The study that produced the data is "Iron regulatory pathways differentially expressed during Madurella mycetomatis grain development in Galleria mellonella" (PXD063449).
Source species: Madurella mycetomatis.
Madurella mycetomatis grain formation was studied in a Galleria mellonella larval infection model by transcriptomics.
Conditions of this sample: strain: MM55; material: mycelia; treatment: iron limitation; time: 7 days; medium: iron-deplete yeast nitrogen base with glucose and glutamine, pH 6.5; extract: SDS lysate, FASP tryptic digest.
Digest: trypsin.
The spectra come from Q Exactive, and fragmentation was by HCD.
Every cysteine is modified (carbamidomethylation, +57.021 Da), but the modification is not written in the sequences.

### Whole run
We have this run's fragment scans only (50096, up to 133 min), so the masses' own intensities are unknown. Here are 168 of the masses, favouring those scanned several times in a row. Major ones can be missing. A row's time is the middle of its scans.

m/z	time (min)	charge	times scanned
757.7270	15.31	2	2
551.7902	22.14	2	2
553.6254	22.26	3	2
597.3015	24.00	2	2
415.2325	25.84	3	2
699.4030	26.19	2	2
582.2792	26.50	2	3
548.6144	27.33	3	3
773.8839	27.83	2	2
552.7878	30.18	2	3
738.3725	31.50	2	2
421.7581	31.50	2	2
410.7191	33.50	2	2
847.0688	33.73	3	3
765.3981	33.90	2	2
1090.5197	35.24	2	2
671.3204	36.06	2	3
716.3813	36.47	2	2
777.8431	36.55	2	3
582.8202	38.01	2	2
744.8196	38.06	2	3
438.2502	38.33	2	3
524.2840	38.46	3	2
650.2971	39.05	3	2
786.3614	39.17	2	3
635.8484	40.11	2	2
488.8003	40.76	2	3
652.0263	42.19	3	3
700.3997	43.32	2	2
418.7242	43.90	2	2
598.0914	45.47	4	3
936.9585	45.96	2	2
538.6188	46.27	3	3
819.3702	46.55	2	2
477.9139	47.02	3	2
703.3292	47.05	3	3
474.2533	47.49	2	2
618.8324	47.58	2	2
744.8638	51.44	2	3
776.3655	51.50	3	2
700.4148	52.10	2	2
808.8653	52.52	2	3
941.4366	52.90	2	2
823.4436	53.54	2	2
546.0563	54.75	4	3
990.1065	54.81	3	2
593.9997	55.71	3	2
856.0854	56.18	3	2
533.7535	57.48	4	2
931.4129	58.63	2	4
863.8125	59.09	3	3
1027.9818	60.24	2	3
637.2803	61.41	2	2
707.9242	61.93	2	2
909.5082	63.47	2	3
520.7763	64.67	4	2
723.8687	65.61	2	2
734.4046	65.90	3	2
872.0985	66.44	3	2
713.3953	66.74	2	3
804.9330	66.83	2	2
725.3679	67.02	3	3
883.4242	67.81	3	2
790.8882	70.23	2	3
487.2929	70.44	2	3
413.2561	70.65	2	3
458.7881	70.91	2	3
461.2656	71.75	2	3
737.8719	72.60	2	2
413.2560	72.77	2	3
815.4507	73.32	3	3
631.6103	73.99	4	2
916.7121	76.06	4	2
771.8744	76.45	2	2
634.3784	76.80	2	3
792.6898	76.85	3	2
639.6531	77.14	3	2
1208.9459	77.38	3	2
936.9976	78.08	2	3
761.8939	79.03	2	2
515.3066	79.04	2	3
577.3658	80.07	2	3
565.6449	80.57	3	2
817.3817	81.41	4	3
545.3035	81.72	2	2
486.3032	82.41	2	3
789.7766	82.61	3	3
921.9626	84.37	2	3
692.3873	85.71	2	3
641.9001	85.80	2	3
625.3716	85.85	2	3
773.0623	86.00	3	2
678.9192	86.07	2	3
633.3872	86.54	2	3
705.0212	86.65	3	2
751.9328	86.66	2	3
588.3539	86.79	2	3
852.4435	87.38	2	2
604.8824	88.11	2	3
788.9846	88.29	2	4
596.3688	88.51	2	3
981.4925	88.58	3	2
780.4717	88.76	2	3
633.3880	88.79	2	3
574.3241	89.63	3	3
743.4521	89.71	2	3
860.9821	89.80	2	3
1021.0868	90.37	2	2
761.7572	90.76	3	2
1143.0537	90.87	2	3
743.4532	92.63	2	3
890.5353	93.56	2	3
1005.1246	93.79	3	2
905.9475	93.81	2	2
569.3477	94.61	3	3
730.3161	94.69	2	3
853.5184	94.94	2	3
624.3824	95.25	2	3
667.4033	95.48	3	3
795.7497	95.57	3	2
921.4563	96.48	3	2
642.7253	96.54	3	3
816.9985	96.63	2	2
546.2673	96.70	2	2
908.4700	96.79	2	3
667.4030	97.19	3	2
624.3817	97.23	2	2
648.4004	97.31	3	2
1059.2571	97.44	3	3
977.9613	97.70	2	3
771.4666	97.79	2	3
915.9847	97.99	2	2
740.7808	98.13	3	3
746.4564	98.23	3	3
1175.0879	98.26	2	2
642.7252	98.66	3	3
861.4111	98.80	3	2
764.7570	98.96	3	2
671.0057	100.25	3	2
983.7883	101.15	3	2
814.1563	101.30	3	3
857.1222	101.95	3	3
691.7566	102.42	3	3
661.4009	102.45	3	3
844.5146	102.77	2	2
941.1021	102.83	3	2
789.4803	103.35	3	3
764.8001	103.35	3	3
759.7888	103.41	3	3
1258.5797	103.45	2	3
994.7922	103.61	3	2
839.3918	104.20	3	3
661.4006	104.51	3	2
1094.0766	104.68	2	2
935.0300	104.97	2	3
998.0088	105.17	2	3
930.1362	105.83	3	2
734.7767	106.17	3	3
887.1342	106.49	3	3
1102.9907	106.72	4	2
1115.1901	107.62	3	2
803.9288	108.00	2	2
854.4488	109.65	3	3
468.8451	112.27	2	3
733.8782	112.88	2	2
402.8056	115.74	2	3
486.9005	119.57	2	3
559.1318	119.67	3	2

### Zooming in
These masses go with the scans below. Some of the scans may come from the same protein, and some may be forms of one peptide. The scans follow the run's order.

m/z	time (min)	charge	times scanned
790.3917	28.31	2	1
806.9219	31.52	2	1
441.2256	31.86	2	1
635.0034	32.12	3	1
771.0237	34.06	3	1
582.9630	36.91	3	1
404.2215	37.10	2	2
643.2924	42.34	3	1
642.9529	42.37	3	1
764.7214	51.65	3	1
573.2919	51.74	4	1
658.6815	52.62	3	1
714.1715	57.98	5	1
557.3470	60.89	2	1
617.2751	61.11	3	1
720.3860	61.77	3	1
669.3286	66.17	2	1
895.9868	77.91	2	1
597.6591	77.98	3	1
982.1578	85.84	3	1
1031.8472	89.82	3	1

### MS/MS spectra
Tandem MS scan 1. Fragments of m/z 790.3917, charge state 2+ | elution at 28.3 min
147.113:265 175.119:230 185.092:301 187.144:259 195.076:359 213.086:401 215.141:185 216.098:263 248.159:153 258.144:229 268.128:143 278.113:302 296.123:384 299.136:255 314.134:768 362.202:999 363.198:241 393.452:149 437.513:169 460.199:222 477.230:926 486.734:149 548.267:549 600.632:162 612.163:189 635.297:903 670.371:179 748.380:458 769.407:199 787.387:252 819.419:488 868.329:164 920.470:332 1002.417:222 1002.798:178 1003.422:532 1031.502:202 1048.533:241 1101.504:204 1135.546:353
Potential peptides: {"ETTLSQTALSAN[+0.9840]GGTK": "firm, 99%"}
Source protein: Lysine acetyltransferase (MMYC01_205869, A0A175W4Q2)
Peak assignments: 362.202 y4 | 477.230 y5 | 635.297 y7 | 314.134 b3-18 | 548.267 y6 | 819.419 y9 | 748.380 y8 | 213.086 b2-18 | 1135.546 y12 | 920.470 y10 | 147.113 y1 | 216.098 internal SQ | 1048.533 y11 | 460.199 y5-17 | 1031.502 y11-17 | 248.159 y2

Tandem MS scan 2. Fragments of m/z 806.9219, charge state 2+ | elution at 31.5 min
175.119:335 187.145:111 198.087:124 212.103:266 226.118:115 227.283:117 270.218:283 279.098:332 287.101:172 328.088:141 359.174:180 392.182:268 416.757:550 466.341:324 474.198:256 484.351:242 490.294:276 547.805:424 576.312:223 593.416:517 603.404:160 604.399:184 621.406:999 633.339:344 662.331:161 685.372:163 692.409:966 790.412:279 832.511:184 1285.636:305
Potential peptides: unassigned

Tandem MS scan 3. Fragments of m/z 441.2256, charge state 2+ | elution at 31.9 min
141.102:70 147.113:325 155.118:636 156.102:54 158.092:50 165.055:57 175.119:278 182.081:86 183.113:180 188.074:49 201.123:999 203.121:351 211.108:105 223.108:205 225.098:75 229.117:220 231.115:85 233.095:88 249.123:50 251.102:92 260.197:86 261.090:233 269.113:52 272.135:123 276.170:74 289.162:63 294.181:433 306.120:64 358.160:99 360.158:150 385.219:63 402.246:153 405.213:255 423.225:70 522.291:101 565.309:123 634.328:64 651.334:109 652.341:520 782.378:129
Potential peptides: {"VMEVFEK": "tentative, 60%", "VMEVEFK": "speculative, 15%"}
Source protein: alpha-1,2-Mannosidase (MMYC01_210224, A0A175VP08), if the peptide is right
Peak assignments, assuming the first: 203.121 a2 | 147.113 y1 | 405.213 y3-18 | 360.158 b3 | 782.378 y6 | 651.334 y5 | 522.291 y4 | 231.115 b2 | 423.225 y3

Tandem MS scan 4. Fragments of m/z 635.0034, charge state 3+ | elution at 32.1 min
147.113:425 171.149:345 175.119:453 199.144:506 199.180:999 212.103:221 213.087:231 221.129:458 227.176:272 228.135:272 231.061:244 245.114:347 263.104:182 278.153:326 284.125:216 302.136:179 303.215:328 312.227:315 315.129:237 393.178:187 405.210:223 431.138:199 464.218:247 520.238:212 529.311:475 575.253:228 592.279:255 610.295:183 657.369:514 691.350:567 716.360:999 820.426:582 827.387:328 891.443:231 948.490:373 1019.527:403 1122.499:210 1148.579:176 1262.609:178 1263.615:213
Potential peptides: {"IIETALNEAQYGAPEKR": "firm, 99%"}
Source protein: Thiosulfate sulfurtransferase TUM1 (MMYC01_208410, A0A175VSY1)
Peak assignments: 199.180 a2 | 820.426 y7 | 657.369 y6 | 529.311 y4 | 175.119 y1 | 1019.527 y9 | 948.490 y8 | 303.215 y2 | 227.176 b2 | 315.129 internal NEA | 284.125 internal ETA-18 | 1263.615 y11 isotope | 302.136 internal ETA | 1262.609 y11 | 1148.579 y10

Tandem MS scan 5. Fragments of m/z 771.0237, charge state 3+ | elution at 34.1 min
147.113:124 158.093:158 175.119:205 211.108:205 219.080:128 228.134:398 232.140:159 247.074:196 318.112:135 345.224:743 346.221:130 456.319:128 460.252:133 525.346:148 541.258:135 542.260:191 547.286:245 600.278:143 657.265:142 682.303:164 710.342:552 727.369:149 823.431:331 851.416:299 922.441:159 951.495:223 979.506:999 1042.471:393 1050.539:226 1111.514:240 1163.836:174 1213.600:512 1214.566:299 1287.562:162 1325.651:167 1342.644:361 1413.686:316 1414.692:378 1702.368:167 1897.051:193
Potential peptides: {"VQEEVDRNTECGALYSDIGR": "firm, 99%"}
Source protein: Lysine acetyltransferase (MMYC01_205869, A0A175W4Q2)
Peak assignments: 345.224 y3 | 710.342 y6 | 228.134 b2 | 1042.471 y18(2+) | 823.431 y7 | 547.286 y5 | 1111.514 y10 | 951.495 y9 | 175.119 y1 | 211.108 b2-17 | 682.303 b6-18 | 232.140 y2 | 158.093 y1-17 | 460.252 y4

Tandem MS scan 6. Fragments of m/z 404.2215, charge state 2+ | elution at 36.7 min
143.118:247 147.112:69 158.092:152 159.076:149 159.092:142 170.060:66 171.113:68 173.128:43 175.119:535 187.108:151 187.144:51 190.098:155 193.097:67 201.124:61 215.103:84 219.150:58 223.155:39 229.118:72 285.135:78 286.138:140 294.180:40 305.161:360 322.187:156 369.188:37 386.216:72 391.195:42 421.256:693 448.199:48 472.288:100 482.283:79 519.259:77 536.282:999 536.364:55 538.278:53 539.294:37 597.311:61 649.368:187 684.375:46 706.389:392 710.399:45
Potential peptides: {"TGIDVFR": "firm, 99%"}
Source protein: Thiosulfate sulfurtransferase TUM1 (MMYC01_208410, A0A175VSY1)
Peak assignments: 536.282 y4 | 421.256 y3 | 175.119 y1 | 706.389 y6 | 305.161 y2-17 | 143.118 internal GI-28 | 649.368 y5 | 322.187 y2 | 158.092 y1-17 | 187.108 internal DV-28 | 159.076 b2 | 286.138 internal GID | 215.103 internal DV | 519.259 y4-17 | 229.118 internal ID | 171.113 internal GI | 201.124 internal ID-28

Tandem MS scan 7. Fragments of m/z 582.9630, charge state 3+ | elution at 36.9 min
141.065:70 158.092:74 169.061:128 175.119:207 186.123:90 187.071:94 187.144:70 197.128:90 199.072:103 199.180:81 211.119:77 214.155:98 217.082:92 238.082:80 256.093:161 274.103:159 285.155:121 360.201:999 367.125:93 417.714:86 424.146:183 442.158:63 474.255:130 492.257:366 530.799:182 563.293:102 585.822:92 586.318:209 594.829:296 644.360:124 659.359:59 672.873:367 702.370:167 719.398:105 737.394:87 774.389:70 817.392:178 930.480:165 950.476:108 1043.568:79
Potential peptides: {"EGSEGVQILDARPYGR": "firm, 99%"}
Source protein: Thiosulfate sulfurtransferase TUM1 (MMYC01_208410, A0A175VSY1)
Peak assignments: 360.201 y6(2+) | 672.873 y12(2+) | 492.257 y4 | 594.829 y10(2+) | 586.318 y10-17(2+) | 175.119 y1 | 530.799 y9(2+) | 817.392 y7-17 | 702.370 y6-17 | 930.480 y8-17 | 256.093 b3-18 | 274.103 b3 | 474.255 y8(2+) | 169.061 b2-18 | 644.360 y11(2+) | 285.155 internal GVQ | 719.398 y6 | 199.072 internal SE-18 | 187.071 b2 | 217.082 internal SE | 585.822 y10-18(2+) | 737.394 y13(2+) | 417.714 y7(2+) | 1043.568 y9-17 | 158.092 y1-17 | 442.158 b5-18

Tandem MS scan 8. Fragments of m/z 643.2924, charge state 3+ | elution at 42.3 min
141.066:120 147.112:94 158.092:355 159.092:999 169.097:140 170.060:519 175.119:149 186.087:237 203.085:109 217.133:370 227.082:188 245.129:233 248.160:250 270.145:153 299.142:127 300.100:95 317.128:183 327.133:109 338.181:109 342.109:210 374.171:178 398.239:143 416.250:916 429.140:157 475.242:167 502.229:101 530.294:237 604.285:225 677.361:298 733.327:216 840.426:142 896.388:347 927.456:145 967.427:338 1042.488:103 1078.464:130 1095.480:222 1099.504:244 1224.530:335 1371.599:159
Potential peptides: {"NAMAAPFEQAYEEHYR at M+1": "good, 90%"}
Source protein: Arp2/3 complex 34 kDa subunit (MMYC01_206502, A0A175W4E0)
Peak assignments: 158.092 a2 | 896.388 y6 | 967.427 y7 | 1224.530 y9 | 186.087 b2 | 604.285 y4 | 1095.480 y8 | 733.327 y5 | 317.128 b3 | 374.171 internal PFE | 475.242 y3 | 1371.599 y10 | 175.119 y1 | 1078.464 y8-17 | 338.181 y2 | 502.229 internal PFEQ | 300.100 b3-17

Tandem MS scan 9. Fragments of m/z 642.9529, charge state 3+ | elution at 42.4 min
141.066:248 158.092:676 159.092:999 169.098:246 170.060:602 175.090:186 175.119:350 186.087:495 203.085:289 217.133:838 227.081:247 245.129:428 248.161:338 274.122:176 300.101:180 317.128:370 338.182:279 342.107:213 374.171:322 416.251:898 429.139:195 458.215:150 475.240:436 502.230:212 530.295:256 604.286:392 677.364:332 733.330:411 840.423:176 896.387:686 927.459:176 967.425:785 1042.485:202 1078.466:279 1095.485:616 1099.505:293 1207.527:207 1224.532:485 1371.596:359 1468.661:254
Potential peptides: {"NAMAAPFEQAYEEHYR": "firm, 99%"}
Source protein: Arp2/3 complex 34 kDa subunit (MMYC01_206502, A0A175W4E0)
Peak assignments: 217.133 internal PF-28 | 967.425 y7 | 896.387 y6 | 158.092 a2 | 1095.485 y8 | 186.087 b2 | 1224.532 y9 | 475.240 y3 | 245.129 internal PF | 733.330 y5 | 604.286 y4 | 317.128 b3 | 1371.596 y10 | 175.119 y1 | 374.171 internal PFE | 203.085 internal AM | 338.182 y2 | 1078.466 y8-17 | 1468.661 y11 | 169.098 internal AP | 502.230 internal PFEQ | 175.090 internal AM-28 | 300.101 b3-17 | 274.122 internal AMA | 458.215 y3-17

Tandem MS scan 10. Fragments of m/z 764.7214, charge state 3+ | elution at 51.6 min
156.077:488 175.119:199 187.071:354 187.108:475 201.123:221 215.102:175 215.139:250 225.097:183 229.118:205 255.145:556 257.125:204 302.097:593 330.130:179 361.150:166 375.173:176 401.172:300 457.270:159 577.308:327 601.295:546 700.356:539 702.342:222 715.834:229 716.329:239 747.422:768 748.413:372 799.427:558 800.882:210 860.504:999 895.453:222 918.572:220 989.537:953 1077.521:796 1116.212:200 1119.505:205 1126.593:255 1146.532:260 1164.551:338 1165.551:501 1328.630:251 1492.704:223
Potential peptides: {"REDTVVVYDSHELGIFSAPR at M+2": "firm, 99%"}
Source protein: Thiosulfate sulfurtransferase TUM1 (MMYC01_208410, A0A175VSY1)
Peak assignments: 860.504 y8 | 989.537 y9 | 1077.521 b9 | 747.422 y7 | 799.427 b7 | 255.145 y2-17 | 601.295 b5 | 700.356 b6 | 1165.551 b10 isotope | 1164.551 b10 | 577.308 y5 | 401.172 b3 | 1146.532 b10-18 | 1126.593 y10 | 715.834 b12(2+) | 201.123 internal TV | 800.882 b14(2+) | 175.119 y1 | 225.097 internal SH

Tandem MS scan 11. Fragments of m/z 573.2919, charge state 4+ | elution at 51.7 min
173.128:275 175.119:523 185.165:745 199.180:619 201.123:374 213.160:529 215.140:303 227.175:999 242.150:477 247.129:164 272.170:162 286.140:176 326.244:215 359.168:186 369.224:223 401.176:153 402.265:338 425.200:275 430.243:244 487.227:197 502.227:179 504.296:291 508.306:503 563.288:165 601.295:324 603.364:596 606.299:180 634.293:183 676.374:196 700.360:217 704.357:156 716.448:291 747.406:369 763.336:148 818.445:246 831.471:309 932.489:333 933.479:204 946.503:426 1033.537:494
Potential peptides: {"REDTVVVYDSHELGIFSAPR": "good, 90%"}
Source protein: Thiosulfate sulfurtransferase TUM1 (MMYC01_208410, A0A175VSY1)
Peak assignments: 175.119 y1 | 747.406 y7 | 601.295 b5 | 430.243 y4 | 700.360 b6 | 502.227 b4 | 272.170 y2 | 401.176 b3
Further peaks fit a co-eluting peptide: LSDDLVVVMR/2 at m/z 573.81, with 201.123 b2 | 504.296 y4 | 603.364 y5 | 716.448 y6 | 831.471 y7 | 946.503 y8 | 1033.537 y9

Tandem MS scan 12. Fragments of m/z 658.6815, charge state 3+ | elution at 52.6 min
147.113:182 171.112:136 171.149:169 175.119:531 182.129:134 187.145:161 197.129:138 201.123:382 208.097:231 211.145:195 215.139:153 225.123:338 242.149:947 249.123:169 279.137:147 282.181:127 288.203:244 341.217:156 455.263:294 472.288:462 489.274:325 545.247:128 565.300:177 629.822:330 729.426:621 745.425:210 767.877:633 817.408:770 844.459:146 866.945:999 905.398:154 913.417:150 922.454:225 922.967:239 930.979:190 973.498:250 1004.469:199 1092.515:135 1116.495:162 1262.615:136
Potential peptides: {"LQVVFEEREDGSIPSLR": "firm, 99%"}
Source protein: Lysine acetyltransferase (MMYC01_205869, A0A175W4Q2)
Peak assignments: 866.945 y15(2+) | 242.149 b2 | 817.408 y14(2+) | 767.877 y13(2+) | 729.426 y7 | 175.119 y1 | 472.288 y4 | 201.123 internal SI | 225.123 b2-17 | 629.822 y11(2+) | 455.263 y4-17 | 973.498 y9 | 288.203 y2 | 922.454 y16-17(2+) | 211.145 internal IP | 930.979 y16(2+) | 565.300 y10(2+) | 341.217 b3 | 844.459 y8

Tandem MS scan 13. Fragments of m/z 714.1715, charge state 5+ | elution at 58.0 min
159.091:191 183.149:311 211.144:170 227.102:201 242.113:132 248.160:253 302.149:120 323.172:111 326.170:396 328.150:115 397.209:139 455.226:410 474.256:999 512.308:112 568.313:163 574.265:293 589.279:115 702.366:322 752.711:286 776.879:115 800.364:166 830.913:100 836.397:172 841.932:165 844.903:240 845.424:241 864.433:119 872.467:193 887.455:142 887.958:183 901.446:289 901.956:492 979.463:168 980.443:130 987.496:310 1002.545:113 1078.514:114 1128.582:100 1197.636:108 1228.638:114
Potential peptides: {"WSGKDPEPRPGLSSGHIPGSVNIPIDAVLDPETK at M+1": "good, 85%"}
Source protein: Thiosulfate sulfurtransferase TUM1 (MMYC01_208410, A0A175VSY1)
Peak assignments: 474.256 y4 | 901.956 b17(2+) isotope | 455.226 internal PGSVN | 326.170 internal PID | 702.366 y6 | 183.149 internal IP-28 | 987.496 y9 | 574.265 b5 | 901.446 b17(2+) | 752.711 b22(3+) | 248.160 y2 | 844.903 b16(2+) | 227.102 internal PE | 872.467 y8 | 159.091 imm(W) | 836.397 b16-17(2+) | 211.144 internal IP | 800.364 b7 | 397.209 internal PIDA | 242.113 internal PGS | 328.150 internal PET | 589.279 y5 | 1197.636 y11 | 1128.582 b22(2+)

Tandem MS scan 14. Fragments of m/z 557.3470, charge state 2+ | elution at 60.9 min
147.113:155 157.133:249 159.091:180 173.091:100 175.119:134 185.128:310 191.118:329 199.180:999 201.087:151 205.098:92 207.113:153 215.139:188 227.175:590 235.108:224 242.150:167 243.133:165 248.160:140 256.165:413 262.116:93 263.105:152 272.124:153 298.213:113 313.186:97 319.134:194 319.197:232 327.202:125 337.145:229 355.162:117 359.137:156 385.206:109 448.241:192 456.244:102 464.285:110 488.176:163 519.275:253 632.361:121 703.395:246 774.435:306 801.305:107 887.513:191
Potential peptides: {"LLLAALAEATK": "firm, 99%"}
Source protein: Lysine acetyltransferase (MMYC01_205869, A0A175W4Q2)
Peak assignments: 199.180 a2 | 227.175 b2 | 256.165 internal LAA | 185.128 internal LA | 774.435 y8 | 519.275 y5 | 157.133 internal LA-28 | 703.395 y7 | 319.197 y3 | 448.241 y4 | 887.513 y9 | 147.113 y1 | 272.124 internal AEA | 201.087 internal AE | 248.160 y2 | 327.202 internal AALA | 632.361 y6 | 298.213 internal LLA | 385.206 internal ALAE | 173.091 internal AT

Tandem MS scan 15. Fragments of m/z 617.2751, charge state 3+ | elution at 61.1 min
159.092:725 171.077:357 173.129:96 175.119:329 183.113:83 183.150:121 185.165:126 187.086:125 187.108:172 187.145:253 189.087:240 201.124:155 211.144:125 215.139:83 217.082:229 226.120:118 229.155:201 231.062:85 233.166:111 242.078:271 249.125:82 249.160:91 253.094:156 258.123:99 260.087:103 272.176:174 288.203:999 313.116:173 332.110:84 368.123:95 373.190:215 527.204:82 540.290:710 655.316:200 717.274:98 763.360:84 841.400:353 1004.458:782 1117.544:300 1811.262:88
Potential peptides: {"TDDGSAWIYWDHDLR": "firm, 99%"}
Source protein: Lysine acetyltransferase (MMYC01_205869, A0A175W4Q2)
Peak assignments: 288.203 y2 | 1004.458 y7 | 159.092 imm(W) | 540.290 y4 | 841.400 y6 | 175.119 y1 | 1117.544 y8 | 242.078 internal DGS-18 | 189.087 a2 | 217.082 b2 | 655.316 y5 | 253.094 internal DH | 260.087 internal DGS | 258.123 internal AW | 368.123 internal DHD | 231.062 internal DD | 332.110 b3

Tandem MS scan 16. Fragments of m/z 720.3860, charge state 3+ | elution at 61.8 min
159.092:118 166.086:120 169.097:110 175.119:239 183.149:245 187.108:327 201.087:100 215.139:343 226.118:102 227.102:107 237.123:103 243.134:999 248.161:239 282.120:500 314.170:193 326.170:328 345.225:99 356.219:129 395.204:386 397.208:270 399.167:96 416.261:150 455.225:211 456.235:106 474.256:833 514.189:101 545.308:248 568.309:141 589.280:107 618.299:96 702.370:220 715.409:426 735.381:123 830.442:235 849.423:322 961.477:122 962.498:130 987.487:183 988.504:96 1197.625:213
Potential peptides: {"SGHIPGSVNIPIDAVLDPETK": "firm, 99%"}
Source protein: Thiosulfate sulfurtransferase TUM1 (MMYC01_208410, A0A175VSY1)
Peak assignments: 474.256 y4 | 282.120 b3 | 395.204 b4 | 326.170 internal PID | 849.423 b9 | 397.208 internal PIDA | 248.161 y2 | 702.370 y6 | 1197.625 y11 | 455.225 internal PGSVN | 987.487 y9 | 568.309 internal PGSVNI | 962.498 b10 | 735.381 b8 | 589.280 y5 | 618.299 b7-18

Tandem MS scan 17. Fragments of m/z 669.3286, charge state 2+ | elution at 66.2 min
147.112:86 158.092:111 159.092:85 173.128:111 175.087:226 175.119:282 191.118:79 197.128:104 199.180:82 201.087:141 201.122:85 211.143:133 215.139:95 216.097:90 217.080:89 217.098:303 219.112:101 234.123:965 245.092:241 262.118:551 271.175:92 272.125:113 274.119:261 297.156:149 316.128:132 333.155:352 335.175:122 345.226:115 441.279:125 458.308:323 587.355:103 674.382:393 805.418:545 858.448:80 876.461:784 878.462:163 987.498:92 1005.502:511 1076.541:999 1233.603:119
Potential peptides: {"NFAEAMSELGIR": "firm, 99%"}
Source protein: Thiosulfate sulfurtransferase TUM1 (MMYC01_208410, A0A175VSY1)
Peak assignments: 1076.541 y10 | 234.123 a2 | 876.461 y8 | 262.118 b2 | 805.418 y7 | 1005.502 y9 | 674.382 y6 | 333.155 b3 | 458.308 y4 | 175.119 y1 | 245.092 b2-17 | 201.087 internal AE | 316.128 b3-17 | 441.279 y4-17 | 345.226 y3 | 272.125 internal AEA | 158.092 y1-17 | 587.355 y5 | 219.112 internal FA | 987.498 y9-18 | 271.175 y2-17 | 217.080 internal SE | 858.448 y8-18 | 191.118 internal FA-28

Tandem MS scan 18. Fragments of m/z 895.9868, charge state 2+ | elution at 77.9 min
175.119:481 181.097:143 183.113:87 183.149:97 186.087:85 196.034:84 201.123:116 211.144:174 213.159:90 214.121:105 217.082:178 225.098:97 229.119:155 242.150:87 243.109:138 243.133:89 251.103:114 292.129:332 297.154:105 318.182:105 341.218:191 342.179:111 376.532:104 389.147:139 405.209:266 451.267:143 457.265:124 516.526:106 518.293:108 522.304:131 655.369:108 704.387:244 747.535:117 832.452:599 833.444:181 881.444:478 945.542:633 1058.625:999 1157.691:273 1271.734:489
Potential peptides: {"LDYQNVLIQSVLTER": "firm, 99%"}
Source protein: Arp2/3 complex 34 kDa subunit (MMYC01_206502, A0A175W4E0)
Peak assignments: 1058.625 y9 | 945.542 y8 | 832.452 y7 | 1271.734 y11 | 175.119 y1 | 292.129 internal YQ | 1157.691 y10 | 405.209 y3 | 704.387 y6 | 229.119 b2 | 243.109 internal QN | 201.123 a2 | 342.179 internal QNV | 518.293 y4 | 214.121 internal NV | 213.159 internal VL | 242.150 internal IQ

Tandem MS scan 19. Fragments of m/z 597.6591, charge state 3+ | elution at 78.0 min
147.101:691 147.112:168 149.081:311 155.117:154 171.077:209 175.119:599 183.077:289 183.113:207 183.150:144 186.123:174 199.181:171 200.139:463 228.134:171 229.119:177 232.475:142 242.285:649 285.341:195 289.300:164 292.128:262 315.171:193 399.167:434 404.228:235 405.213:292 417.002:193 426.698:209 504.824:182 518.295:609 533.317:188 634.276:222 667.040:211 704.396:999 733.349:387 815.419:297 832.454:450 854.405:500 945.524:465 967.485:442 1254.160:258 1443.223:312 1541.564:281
The same neutral mass as scan 18, in a different charge state and at about the same time. The peaks in common include that scan's b2, y1, y3, y4, y6 and y7.
Potential peptides: {"LDYQNVLIQSVLTER": "firm, 99%"}
Source protein: Arp2/3 complex 34 kDa subunit (MMYC01_206502, A0A175W4E0)
Peak assignments: 704.396 y6 | 518.295 y4 | 175.119 y1 | 832.454 y7 | 733.349 b6 | 815.419 y7-17 | 405.213 y3 | 229.119 b2

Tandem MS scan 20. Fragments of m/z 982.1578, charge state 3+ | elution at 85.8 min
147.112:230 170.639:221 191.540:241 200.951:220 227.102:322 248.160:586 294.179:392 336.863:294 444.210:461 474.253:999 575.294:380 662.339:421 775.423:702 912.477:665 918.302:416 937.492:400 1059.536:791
Potential peptides: {"SGAPPVSIDQTVSDFDGVIFHISTPETK": "good, 90%"}
Source protein: Arp2/3 complex 34 kDa subunit (MMYC01_206502, A0A175W4E0)
Peak assignments: 474.253 y4 | 1059.536 y9 | 775.423 y7 | 912.477 y8 | 248.160 y2 | 444.210 internal SIDQ | 662.339 y6 | 294.179 internal PPV | 575.294 y5 | 227.102 internal PE | 147.112 y1

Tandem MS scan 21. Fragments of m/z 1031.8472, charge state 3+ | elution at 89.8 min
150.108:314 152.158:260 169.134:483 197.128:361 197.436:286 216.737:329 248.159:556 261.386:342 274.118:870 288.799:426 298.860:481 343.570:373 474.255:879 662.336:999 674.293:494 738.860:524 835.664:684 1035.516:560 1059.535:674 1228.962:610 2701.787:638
Potential peptides: {"FSGAPPVSIDQTVSDFDGVIFHISTPETK at M+2": "tentative, 60%"}
Source protein: Arp2/3 complex 34 kDa subunit (MMYC01_206502, A0A175W4E0), if the peptide is right
Peak assignments: 662.336 y6 | 474.255 y4 | 274.118 b3-18 | 1059.535 y9 | 248.159 y2

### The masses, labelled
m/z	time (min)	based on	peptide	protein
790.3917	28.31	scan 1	ETTLSQTALSAN[+0.9840]GGTK	Lysine acetyltransferase (A0A175W4Q2)
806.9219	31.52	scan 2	unassigned	-
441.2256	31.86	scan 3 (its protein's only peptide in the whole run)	VMEVFEK (uncertain)	alpha-1,2-Mannosidase (A0A175VP08), if the peptide is right (rests on one peptide)
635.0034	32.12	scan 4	IIETALNEAQYGAPEKR	Thiosulfate sulfurtransferase TUM1 (A0A175VSY1)
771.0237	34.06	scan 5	VQEEVDRNTECGALYSDIGR	Lysine acetyltransferase (A0A175W4Q2)
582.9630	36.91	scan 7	EGSEGVQILDARPYGR	Thiosulfate sulfurtransferase TUM1 (A0A175VSY1)
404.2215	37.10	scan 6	TGIDVFR	Thiosulfate sulfurtransferase TUM1 (A0A175VSY1)
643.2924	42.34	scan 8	NAMAAPFEQAYEEHYR at M+1	Arp2/3 complex 34 kDa subunit (A0A175W4E0)
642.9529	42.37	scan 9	NAMAAPFEQAYEEHYR	Arp2/3 complex 34 kDa subunit (A0A175W4E0)
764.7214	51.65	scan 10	REDTVVVYDSHELGIFSAPR at M+2	Thiosulfate sulfurtransferase TUM1 (A0A175VSY1)
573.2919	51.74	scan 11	REDTVVVYDSHELGIFSAPR	Thiosulfate sulfurtransferase TUM1 (A0A175VSY1)
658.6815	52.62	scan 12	LQVVFEEREDGSIPSLR	Lysine acetyltransferase (A0A175W4Q2)
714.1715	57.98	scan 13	WSGKDPEPRPGLSSGHIPGSVNIPIDAVLDPETK at M+1	Thiosulfate sulfurtransferase TUM1 (A0A175VSY1)
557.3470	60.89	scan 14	LLLAALAEATK	Lysine acetyltransferase (A0A175W4Q2)
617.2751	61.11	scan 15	TDDGSAWIYWDHDLR	Lysine acetyltransferase (A0A175W4Q2)
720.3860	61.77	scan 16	SGHIPGSVNIPIDAVLDPETK	Thiosulfate sulfurtransferase TUM1 (A0A175VSY1)
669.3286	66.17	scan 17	NFAEAMSELGIR	Thiosulfate sulfurtransferase TUM1 (A0A175VSY1)
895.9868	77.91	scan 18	LDYQNVLIQSVLTER	Arp2/3 complex 34 kDa subunit (A0A175W4E0)
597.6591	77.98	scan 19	LDYQNVLIQSVLTER	Arp2/3 complex 34 kDa subunit (A0A175W4E0)
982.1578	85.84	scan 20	SGAPPVSIDQTVSDFDGVIFHISTPETK	Arp2/3 complex 34 kDa subunit (A0A175W4E0)
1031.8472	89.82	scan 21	FSGAPPVSIDQTVSDFDGVIFHISTPETK at M+2 (uncertain)	Arp2/3 complex 34 kDa subunit (A0A175W4E0), if the peptide is right

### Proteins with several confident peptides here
- Scans 1, 5, 12, 14 and 15: 5 peptides of Lysine acetyltransferase (MMYC01_205869, A0A175W4Q2). These scans cover residues 52-67, 129-148, 251-265, 292-302 and 332-348 of its 368 residues.
- Scans 4, 6, 7, 10, 11, 13, 16 and 17: 7 peptides of Thiosulfate sulfurtransferase TUM1 (MMYC01_208410, A0A175VSY1). These scans cover residues 85-91, 122-153, 221-270 and 305-321 of its 347 residues.
- Scans 8, 9, 18, 19 and 20: 3 peptides of Arp2/3 complex 34 kDa subunit (MMYC01_206502, A0A175W4E0). These scans cover residues 4-18, 20-47 and 117-132 of its 318 residues. Scan 21 may belong here too.